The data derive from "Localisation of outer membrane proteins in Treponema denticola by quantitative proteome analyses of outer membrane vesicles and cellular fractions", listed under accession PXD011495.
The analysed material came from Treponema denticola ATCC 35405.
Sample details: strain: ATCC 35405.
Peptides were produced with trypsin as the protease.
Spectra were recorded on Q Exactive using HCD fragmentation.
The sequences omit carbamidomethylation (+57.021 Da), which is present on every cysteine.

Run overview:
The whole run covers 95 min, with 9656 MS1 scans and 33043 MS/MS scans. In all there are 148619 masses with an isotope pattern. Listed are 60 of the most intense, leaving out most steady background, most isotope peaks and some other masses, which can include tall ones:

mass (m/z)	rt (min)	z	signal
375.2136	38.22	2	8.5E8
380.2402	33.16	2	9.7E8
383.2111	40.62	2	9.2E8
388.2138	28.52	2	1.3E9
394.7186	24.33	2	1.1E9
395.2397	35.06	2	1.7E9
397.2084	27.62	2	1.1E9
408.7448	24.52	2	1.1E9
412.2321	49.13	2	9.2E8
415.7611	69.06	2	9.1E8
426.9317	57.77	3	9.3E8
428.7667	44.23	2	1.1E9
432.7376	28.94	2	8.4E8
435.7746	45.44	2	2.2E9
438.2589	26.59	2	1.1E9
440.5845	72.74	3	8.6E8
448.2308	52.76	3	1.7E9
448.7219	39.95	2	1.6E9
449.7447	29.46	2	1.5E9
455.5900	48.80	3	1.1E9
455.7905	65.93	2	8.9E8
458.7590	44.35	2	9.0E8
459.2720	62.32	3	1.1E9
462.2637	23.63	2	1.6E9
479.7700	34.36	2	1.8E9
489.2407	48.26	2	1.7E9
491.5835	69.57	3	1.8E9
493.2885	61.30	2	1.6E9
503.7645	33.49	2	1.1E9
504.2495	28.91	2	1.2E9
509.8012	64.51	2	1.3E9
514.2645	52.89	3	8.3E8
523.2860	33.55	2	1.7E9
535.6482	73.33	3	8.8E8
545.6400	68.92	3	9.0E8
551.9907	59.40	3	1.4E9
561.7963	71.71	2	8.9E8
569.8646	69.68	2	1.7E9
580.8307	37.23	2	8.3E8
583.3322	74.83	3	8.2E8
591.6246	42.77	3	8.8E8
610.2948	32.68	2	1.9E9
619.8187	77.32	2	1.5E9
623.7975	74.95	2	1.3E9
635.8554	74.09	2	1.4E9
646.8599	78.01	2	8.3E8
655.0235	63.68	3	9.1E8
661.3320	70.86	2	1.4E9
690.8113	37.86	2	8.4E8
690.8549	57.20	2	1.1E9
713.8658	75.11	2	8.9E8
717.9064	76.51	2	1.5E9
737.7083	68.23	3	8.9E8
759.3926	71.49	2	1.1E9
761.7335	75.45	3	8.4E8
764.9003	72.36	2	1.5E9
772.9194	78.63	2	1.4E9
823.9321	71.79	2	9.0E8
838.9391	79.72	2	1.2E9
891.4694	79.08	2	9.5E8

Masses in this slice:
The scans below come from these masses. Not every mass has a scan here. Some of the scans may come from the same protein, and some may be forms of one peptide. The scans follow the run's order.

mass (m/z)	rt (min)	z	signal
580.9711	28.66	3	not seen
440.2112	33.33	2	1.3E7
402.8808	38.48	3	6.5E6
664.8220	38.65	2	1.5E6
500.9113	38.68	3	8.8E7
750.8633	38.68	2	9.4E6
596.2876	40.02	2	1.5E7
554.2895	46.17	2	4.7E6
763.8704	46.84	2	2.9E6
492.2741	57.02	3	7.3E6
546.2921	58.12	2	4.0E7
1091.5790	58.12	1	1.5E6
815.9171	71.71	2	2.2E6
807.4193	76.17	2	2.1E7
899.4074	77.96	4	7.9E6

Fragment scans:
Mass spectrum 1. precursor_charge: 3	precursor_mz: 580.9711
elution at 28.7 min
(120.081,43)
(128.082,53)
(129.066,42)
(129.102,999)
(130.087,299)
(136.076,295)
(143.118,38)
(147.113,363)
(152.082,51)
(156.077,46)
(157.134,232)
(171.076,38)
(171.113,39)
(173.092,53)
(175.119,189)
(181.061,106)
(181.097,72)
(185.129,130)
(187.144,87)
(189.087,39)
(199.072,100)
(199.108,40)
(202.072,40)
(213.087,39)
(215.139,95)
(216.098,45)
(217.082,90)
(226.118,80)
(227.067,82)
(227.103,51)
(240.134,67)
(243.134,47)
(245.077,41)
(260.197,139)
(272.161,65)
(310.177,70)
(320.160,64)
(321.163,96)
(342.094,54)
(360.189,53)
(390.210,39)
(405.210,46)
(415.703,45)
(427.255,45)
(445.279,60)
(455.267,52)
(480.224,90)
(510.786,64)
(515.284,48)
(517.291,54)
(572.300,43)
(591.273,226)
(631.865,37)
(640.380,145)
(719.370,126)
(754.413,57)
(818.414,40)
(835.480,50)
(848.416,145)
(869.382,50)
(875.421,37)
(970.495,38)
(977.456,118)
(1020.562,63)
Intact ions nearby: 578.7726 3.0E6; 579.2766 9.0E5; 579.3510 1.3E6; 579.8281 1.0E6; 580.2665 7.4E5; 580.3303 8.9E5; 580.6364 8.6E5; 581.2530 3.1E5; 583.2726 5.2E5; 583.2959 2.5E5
Proposed peptides:
- EDDTPQKRPLDGQIK with an M+1 precursor (0.90)
Fragment matches:
129.102	y1-H2O
147.113	y1
130.087	y1-NH3
640.380	y11^2+
260.197	y2
217.082	a2
227.067	b2-H2O
445.279	y4
342.094	b3-H2O
455.267	y8-NH3^2+
245.077	b2
631.865	y11-NH3^2+

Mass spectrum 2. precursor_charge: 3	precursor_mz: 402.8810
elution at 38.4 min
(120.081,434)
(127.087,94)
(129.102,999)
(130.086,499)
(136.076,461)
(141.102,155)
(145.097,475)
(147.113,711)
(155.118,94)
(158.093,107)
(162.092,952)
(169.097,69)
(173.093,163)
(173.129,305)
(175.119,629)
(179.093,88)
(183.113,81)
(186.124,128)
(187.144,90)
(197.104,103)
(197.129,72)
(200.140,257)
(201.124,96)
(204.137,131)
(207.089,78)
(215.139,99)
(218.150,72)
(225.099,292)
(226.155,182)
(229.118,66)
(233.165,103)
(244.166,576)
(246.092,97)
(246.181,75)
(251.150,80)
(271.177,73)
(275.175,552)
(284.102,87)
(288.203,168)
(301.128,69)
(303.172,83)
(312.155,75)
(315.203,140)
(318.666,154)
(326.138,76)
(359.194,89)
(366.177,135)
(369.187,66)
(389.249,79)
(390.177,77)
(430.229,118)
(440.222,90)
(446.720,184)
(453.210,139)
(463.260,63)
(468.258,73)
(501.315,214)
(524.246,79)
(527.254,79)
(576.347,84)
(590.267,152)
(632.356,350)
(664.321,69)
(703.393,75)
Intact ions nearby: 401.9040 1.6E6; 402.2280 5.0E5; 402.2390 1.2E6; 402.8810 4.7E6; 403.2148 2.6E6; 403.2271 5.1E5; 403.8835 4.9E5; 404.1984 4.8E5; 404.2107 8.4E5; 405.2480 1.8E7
Proposed peptides: no confident match

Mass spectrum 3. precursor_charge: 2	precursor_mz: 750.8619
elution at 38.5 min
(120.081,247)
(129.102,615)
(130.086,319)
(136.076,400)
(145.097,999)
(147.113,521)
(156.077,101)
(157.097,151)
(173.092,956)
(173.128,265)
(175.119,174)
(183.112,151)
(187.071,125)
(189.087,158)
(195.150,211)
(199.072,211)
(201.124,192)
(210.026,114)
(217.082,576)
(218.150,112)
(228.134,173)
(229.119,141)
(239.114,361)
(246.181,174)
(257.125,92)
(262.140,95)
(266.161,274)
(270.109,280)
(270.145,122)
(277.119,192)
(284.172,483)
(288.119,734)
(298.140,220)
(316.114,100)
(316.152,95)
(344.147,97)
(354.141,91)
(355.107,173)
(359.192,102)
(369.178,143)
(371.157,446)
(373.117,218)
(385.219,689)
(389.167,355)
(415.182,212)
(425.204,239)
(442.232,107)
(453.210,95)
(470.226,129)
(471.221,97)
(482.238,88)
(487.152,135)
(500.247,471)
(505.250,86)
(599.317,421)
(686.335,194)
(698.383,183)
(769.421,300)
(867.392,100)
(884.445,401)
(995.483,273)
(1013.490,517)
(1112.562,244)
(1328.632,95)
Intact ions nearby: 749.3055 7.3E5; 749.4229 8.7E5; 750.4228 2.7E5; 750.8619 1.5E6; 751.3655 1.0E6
Proposed peptides:
- TADTVEDAVVDTHK (0.99)
Fragment matches:
145.097	a2
173.092	b2
288.119	b3
385.219	y3
129.102	y1-H2O
217.082	int. DT
147.113	y1
1013.490	y9
284.172	y2
500.247	y4
371.157	b4-H2O
599.317	y5
884.445	y8
239.114	int. TH
389.167	b4
130.086	y1-NH3
769.421	y7
270.109	b3-H2O
266.161	y2-H2O
995.483	y9-H2O
173.128	int. TV-CO
1112.562	y10
298.140	int. DTV-H2O
415.182	int. VEDA
199.072	int. DT-H2O
201.124	int. TV
698.383	y6
189.087	int. DT-CO
183.112	int. TV-H2O
229.119	int. VE
470.226	b5-H2O
187.071	int. AD
316.114	int. EDA
344.147	int. VED
1328.632	y12
316.152	int. DTV
453.210	int. VDTH
354.141	int. DTH
482.238	y4-H2O

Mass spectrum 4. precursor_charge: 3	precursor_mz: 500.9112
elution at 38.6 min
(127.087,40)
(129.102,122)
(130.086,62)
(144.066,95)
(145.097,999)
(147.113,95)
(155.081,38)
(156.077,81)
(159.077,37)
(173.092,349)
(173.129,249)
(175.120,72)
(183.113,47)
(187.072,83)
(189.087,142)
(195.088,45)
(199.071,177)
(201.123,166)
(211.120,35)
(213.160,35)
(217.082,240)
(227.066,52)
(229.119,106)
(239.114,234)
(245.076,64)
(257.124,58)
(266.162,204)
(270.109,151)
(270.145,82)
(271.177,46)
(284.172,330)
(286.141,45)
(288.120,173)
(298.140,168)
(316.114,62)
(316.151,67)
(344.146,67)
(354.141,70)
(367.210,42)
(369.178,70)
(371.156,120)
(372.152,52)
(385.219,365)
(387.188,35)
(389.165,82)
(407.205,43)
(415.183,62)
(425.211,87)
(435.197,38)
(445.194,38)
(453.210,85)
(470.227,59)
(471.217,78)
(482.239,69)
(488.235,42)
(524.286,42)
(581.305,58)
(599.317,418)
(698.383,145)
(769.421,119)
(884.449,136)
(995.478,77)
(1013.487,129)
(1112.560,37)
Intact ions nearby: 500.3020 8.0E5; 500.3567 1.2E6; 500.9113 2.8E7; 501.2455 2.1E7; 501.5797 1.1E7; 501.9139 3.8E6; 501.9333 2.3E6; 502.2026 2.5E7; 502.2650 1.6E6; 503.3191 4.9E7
Same neutral mass as scan 3, at another charge and at about the same time. The peaks in common include that scan's y2, y3, y5, y6, y7, y8, y9 and y10.
Proposed peptides:
- TADTVEDAVVDTHK (0.99)
Fragment matches:
145.097	a2
599.317	y5
385.219	y3
173.092	b2
284.172	y2
173.129	int. TV-CO
217.082	int. DT
239.114	int. TH
266.162	y2-H2O
199.071	int. DT-H2O
288.120	b3
298.140	int. DTV-H2O
201.123	int. TV
270.109	b3-H2O
698.383	y6
189.087	int. DT-CO
884.449	y8
1013.487	y9
129.102	y1-H2O
371.156	b4-H2O
769.421	y7
229.119	int. VE
147.113	y1
453.210	int. VDTH
187.072	int. AD
389.165	b4
995.478	y9-H2O
354.141	int. DTH
482.239	y4-H2O
316.151	int. DTV
344.146	int. VED
245.076	int. ED
130.086	y1-NH3
316.114	int. EDA
415.183	int. VEDA
470.227	b5-H2O
581.305	y5-H2O
227.066	int. ED-H2O
183.113	int. TV-H2O
286.141	int. DAV
488.235	b5
367.210	y3-H2O
155.081	b2-H2O
445.194	int. DTVE
1112.560	y10
159.077	int. AD-CO
387.188	int. ADTV
211.120	int. TH-CO

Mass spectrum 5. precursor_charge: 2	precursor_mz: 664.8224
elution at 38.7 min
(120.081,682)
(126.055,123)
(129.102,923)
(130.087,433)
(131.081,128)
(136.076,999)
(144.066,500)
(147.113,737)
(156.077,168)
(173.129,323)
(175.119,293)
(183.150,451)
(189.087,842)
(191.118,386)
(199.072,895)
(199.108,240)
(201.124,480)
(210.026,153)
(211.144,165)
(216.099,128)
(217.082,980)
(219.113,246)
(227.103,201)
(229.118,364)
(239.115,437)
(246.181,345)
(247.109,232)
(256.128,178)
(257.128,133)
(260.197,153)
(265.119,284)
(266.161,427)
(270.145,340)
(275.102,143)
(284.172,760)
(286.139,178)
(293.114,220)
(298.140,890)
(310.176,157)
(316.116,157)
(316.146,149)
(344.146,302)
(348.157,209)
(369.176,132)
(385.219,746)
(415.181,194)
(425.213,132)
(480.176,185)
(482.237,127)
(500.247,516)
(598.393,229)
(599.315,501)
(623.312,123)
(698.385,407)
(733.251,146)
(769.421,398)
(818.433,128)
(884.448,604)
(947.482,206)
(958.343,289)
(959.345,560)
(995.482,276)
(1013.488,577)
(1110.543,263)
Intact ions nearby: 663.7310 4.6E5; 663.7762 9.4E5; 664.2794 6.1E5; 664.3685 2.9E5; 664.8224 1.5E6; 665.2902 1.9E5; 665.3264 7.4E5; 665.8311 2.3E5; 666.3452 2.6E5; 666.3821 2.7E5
Against scan 3, this peptide measures about 172.08 Da lighter. The two peak together, so the shorter may have broken off the longer in the ion source. Shared peaks include that scan's y2, y3, y4, y5, y6, y7, y8 and y9. Moved by the same mass: scan 3's b4 to 217.082 (b2 here).
Proposed peptides:
- DTVEDAVVDTHK (0.99)
Fragment matches:
217.082	b2
129.102	y1-H2O
199.072	b2-H2O
298.140	b3-H2O
189.087	a2
284.172	y2
385.219	y3
147.113	y1
884.448	y8
1013.488	y9
500.247	y4
599.315	y5
201.124	int. TV
239.115	int. TH
130.087	y1-NH3
266.161	y2-H2O
698.385	y6
769.421	y7
229.118	int. VE
173.129	int. TV-CO
344.146	int. VED
995.482	y9-H2O
415.181	int. VEDA
286.139	int. DAV
316.116	int. EDA
482.237	y4-H2O

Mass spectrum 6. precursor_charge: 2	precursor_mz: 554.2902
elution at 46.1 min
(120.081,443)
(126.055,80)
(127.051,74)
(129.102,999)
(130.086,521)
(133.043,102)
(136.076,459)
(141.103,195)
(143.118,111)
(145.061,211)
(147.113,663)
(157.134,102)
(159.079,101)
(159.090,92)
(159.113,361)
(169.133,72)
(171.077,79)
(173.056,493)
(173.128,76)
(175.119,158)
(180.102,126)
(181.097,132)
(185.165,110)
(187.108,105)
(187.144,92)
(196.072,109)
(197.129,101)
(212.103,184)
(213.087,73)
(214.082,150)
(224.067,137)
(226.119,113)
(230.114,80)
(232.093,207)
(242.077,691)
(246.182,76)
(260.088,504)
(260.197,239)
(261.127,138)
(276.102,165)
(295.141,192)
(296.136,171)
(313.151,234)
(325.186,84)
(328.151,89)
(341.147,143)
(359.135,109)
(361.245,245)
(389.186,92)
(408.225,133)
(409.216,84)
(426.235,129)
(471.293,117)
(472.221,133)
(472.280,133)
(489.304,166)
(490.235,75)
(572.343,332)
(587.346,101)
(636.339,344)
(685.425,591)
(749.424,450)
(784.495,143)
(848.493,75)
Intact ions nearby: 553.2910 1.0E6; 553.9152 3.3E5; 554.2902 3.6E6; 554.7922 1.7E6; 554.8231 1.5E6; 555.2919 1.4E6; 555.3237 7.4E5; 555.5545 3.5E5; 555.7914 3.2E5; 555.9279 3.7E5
Proposed peptides:
- DGSVLM[Oxidation]QTIK (0.99)
Fragment matches:
129.102	y1-H2O
242.077	b3-H2O
147.113	y1
685.425	y6-CH4SO
130.086	y1-NH3
260.088	b3
173.056	b2
749.424	y6
636.339	y5
572.343	y5-CH4SO
361.245	y3
260.197	y2
145.061	a2
232.093	a3
489.304	y4
784.495	y7-CH4SO
341.147	b4-H2O
472.280	y4-NH3
471.293	y4-H2O
389.186	int. LM[Oxidation]Q
490.235	int. LM[Oxidation]QT
848.493	y7

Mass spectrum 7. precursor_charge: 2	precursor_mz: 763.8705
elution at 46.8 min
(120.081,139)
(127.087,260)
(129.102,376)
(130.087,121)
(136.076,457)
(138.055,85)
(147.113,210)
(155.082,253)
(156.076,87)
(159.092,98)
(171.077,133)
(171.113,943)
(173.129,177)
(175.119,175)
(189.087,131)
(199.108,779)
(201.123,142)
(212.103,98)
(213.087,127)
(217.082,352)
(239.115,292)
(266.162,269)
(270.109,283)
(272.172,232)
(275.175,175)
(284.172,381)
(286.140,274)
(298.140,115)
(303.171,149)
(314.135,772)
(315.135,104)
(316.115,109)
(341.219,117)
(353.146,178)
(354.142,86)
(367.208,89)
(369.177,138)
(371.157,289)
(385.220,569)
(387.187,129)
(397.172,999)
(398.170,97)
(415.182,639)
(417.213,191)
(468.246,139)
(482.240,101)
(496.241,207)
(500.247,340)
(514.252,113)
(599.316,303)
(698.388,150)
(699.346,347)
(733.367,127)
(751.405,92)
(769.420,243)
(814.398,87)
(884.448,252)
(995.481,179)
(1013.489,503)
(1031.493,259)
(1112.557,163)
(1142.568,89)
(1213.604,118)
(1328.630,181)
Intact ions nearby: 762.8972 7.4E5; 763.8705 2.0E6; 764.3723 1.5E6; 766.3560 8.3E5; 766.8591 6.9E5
Relative to scan 4, the neutral mass is about 26.01 Da heavier. Recurring here: that scan's y2, y3, y5, y6, y7, y8, y9 and y10. Moved by the same mass: scan 4's b2 to 199.108, b3 to 314.135, b4 to 415.182, b5 to 514.252.
Proposed peptides:
- [Delta:H(2)C(2)]-TADTVEDAVVDTHK (0.90)
Fragment matches:
397.172	b4-H2O
171.113	a2
199.108	b2
314.135	b3
415.182	b4
385.220	y3
1013.489	y9
284.172	y2
129.102	y1-H2O
217.082	int. DT
500.247	y4
599.316	y5
239.115	int. TH
286.140	a3
266.162	y2-H2O
884.448	y8
769.420	y7
147.113	y1
496.241	b5-H2O
1328.630	y12
995.481	y9-H2O
173.129	int. TV-CO
1112.557	y10
698.388	y6
201.123	int. TV
189.087	int. DT-CO
387.187	a4
130.087	y1-NH3
1213.604	y11
514.252	b5
316.115	int. EDA
482.240	y4-H2O
751.405	y7-H2O
367.208	y3-H2O
354.142	int. DTH

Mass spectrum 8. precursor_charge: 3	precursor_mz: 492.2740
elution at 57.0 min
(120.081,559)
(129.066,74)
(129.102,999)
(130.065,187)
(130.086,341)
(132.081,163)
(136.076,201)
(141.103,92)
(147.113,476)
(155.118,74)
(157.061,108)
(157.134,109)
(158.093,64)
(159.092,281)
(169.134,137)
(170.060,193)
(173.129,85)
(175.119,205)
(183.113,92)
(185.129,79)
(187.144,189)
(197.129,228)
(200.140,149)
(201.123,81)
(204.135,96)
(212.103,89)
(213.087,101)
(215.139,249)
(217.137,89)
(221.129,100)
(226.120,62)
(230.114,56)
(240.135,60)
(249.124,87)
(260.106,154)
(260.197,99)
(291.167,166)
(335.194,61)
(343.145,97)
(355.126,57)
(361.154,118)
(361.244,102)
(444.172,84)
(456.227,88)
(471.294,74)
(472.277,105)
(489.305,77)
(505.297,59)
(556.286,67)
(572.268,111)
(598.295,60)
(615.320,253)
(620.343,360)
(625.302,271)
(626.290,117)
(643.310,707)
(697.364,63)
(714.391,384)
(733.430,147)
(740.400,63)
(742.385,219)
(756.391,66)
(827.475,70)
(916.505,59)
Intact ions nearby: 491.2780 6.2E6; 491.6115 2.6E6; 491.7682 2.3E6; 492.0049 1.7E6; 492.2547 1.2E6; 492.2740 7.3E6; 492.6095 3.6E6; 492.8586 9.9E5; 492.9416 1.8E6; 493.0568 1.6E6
Compared with scan 6, the neutral mass is about 367.23 Da heavier. Recurring here: that scan's y1, y2, y3 and y4.
Proposed peptides:
- NLRDGSVLMQTIK (0.99)
Fragment matches:
129.102	y1-H2O
643.310	b6
147.113	y1
714.391	a7
620.343	y5
130.086	y1-NH3
625.302	b6-H2O
615.320	a6
742.385	b7
200.140	a2
733.430	y6
361.154	int. MQT
626.290	b6-NH3
472.277	y4-NH3
361.244	y3
260.197	y2
343.145	int. MQT-H2O
489.305	y4
471.294	y4-H2O
556.286	b5

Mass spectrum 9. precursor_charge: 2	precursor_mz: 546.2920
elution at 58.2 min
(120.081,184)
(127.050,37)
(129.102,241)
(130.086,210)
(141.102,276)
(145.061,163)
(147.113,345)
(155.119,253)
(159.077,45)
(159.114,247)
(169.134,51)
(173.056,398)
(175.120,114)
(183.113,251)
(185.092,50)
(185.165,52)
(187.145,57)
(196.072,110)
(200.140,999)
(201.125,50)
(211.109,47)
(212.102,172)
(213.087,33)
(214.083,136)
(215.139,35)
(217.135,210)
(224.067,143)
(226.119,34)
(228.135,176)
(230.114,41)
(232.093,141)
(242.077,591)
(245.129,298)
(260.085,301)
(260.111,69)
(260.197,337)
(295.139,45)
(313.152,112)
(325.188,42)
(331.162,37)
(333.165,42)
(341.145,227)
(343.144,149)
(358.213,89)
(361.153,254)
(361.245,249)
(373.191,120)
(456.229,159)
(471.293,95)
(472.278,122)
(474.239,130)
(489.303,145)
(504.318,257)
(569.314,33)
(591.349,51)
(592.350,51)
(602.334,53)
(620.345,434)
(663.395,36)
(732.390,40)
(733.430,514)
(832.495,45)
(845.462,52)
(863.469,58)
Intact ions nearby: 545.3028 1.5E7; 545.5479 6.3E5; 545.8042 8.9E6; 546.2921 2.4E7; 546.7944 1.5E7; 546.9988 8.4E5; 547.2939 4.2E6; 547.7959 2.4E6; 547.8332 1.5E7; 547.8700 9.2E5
Compared with scan 6, the neutral mass is about 16.00 Da lighter. Shared peaks include that scan's b2, b3, y1, y2, y3 and y4. Shifted by that mass: that scan's y5 to 620.345, y6 to 733.430, y7 to 832.495.
Proposed peptides:
- DGSVLMQTIK (0.99)
Fragment matches:
242.077	b3-H2O
733.430	y6
620.345	y5
173.056	b2
147.113	y1
260.197	y2
260.085	b3
361.153	int. MQT
361.245	y3
129.102	y1-H2O
341.145	b4-H2O
130.086	y1-NH3
212.102	int. QT-H2O
145.061	a2
343.144	int. MQT-H2O
489.303	y4
232.093	a3
474.239	int. LMQT
472.278	y4-NH3
373.191	int. LMQ
471.293	y4-H2O
358.213	y6-H2O^2+
187.145	int. TI-CO
602.334	y5-H2O
832.495	y7
230.114	int. QT
215.139	int. TI

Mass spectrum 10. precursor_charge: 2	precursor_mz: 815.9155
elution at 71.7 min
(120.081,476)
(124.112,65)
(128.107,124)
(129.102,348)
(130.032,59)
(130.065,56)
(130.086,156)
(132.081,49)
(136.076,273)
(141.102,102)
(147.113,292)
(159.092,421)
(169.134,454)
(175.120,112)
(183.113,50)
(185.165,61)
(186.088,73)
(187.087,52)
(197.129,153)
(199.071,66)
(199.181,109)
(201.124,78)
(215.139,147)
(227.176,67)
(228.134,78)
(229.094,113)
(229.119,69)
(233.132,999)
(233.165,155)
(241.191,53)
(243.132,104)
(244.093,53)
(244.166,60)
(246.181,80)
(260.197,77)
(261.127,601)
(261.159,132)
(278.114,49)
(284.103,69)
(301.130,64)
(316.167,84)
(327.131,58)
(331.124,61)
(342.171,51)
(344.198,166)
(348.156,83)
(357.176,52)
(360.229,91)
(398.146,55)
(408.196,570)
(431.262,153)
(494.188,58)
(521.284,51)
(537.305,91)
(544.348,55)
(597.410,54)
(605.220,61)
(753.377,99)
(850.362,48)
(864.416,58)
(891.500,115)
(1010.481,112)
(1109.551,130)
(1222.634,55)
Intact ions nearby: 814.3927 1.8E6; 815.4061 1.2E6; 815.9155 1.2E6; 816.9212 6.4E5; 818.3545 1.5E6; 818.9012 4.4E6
Proposed peptides:
- M[Oxidation]IFIVEQSENYIK with an M+1 precursor (0.99)
Fragment matches:
233.132	a2
261.127	b2
408.196	b3
120.081	imm(F)
129.102	y1-H2O
147.113	y1
136.076	imm(Y)
344.198	b3-CH4SO
130.086	y1-NH3
233.165	int. IF-CO
197.129	b2-CH4SO
261.159	int. IF
1109.551	y9
1010.481	y8
753.377	y6
537.305	y4
360.229	int. FIV
201.124	int. VE-CO
260.197	y2
229.119	int. VE
331.124	int. SEN
864.416	y7-NH3
494.188	int. SENY
1222.634	y10
244.093	int. EN
357.176	int. VEQ
521.284	b4
278.114	int. NY

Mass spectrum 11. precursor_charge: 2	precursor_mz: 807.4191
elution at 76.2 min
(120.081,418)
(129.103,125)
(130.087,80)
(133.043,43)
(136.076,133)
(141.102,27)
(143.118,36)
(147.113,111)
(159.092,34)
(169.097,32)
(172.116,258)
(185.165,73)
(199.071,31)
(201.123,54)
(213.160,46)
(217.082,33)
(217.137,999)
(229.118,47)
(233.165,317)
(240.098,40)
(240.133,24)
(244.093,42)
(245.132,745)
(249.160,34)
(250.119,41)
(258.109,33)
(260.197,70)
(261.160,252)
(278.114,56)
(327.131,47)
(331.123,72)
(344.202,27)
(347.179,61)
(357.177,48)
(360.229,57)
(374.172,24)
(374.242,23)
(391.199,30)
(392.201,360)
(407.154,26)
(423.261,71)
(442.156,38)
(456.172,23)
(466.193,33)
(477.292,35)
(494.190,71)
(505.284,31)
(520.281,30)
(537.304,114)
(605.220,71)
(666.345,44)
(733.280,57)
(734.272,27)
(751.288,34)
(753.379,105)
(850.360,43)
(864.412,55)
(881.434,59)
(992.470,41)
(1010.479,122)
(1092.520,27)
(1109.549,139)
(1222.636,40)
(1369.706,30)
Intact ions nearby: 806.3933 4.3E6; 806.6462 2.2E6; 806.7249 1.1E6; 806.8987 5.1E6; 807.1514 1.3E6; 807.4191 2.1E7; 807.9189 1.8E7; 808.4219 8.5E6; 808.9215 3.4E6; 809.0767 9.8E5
Proposed peptides:
- MIFIVEQSENYIK (0.99)
Fragment matches:
217.137	a2
245.132	b2
120.081	imm(F)
392.201	b3
233.165	int. IF-CO
261.160	int. IF
1109.549	y9
136.076	imm(Y)
129.103	y1-H2O
1010.479	y8
537.304	y4
147.113	y1
753.379	y6
130.087	y1-NH3
185.165	int. IV-CO
331.123	int. SEN
494.190	int. SENY
423.261	y3
260.197	y2
881.434	y7
360.229	int. FIV
278.114	int. NY
864.412	y7-NH3
201.123	int. VE-CO
357.177	int. VEQ
229.118	int. VE
213.160	int. IV
666.345	y5
244.093	int. EN
992.470	y8-H2O
250.119	int. NY-CO
240.098	int. EQ-H2O
1222.636	y10
477.292	a4
217.082	int. SE
258.109	int. EQ
505.284	b4
199.071	int. SE-H2O
520.281	y4-NH3
1369.706	y11
391.199	int. NYI
1092.520	y9-NH3
407.154	int. ENY
374.242	int. IFI

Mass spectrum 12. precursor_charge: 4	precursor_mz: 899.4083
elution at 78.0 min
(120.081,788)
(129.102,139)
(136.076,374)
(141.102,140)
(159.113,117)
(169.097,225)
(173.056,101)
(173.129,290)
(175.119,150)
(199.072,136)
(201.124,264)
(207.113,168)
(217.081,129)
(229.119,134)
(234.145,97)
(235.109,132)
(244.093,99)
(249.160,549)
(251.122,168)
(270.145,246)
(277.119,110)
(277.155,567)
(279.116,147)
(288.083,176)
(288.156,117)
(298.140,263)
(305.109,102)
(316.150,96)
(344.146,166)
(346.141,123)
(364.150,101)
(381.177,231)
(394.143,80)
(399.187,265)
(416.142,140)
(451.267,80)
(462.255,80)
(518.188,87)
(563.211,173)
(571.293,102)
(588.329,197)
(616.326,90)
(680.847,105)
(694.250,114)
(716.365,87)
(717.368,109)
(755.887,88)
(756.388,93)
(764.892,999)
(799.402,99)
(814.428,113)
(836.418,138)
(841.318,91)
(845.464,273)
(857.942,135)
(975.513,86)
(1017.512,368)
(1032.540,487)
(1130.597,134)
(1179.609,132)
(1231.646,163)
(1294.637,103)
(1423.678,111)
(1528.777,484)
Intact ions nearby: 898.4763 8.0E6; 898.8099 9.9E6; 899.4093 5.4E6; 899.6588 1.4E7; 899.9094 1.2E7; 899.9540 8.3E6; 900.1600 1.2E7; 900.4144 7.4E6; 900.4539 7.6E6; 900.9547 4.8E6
Proposed peptides:
- DGDQFMFMDTESFESISVPAETIGDKEHYLR (0.99)
Fragment matches:
764.892	y13^2+
120.081	imm(F)
277.155	int. YL
249.160	int. YL-CO
1528.777	y13
136.076	imm(Y)
1017.512	y8
173.129	int. SI-CO
845.464	y6
399.187	int. PAET
201.124	int. SI
298.140	int. PAE
270.145	int. SIS-H2O
169.097	int. PA
588.329	y4
288.083	b3
563.211	b5
207.113	int. SF-CO
251.122	int. FM-CO
1231.646	y10
175.119	y1
279.116	int. FM
141.102	int. PA-CO
416.142	b4
199.072	int. DT-H2O
857.942	y15^2+
1130.597	y9
235.109	int. SF
217.081	int. DT
346.141	int. ESF-H2O
288.156	int. SIS
694.250	b6
814.428	y14^2+
277.119	int. FE
717.368	y5
680.847	y11^2+
173.056	b2
364.150	int. ESF
244.093	int. DQ
756.388	y13-H2O^2+ M+1
841.318	b7
616.326	y10^2+
755.887	y13-H2O^2+
716.365	y12^2+
394.143	int. FMD
451.267	y3

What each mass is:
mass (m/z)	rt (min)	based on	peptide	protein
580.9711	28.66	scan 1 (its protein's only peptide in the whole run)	EDDTPQKRPLDGQIK with an M+1 precursor	Uncharacterized protein (Q73KB4) (rests on one peptide)
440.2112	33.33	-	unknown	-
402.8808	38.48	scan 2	unknown	-
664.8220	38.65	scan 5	DTVEDAVVDTHK	efp
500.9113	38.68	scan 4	TADTVEDAVVDTHK	efp
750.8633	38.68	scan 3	TADTVEDAVVDTHK	efp
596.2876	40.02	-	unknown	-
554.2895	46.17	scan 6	DGSVLM[Oxidation]QTIK	efp
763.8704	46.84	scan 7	[Delta:H(2)C(2)]-TADTVEDAVVDTHK	efp
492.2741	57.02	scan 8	NLRDGSVLMQTIK	efp
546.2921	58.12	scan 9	DGSVLMQTIK	efp
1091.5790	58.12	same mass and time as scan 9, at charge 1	DGSVLMQTIK	efp
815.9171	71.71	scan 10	M[Oxidation]IFIVEQSENYIK with an M+1 precursor	efp
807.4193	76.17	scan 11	MIFIVEQSENYIK	efp
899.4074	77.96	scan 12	DGDQFMFMDTESFESISVPAETIGDKEHYLR	efp

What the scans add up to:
- Scans 3, 4, 5, 6, 7, 8, 9, 10, 11 and 12: 6 peptides of Elongation factor P (efp, Q73P31). These scans cover residues 43-69, 76-106 and 129-141 of its 187 residues.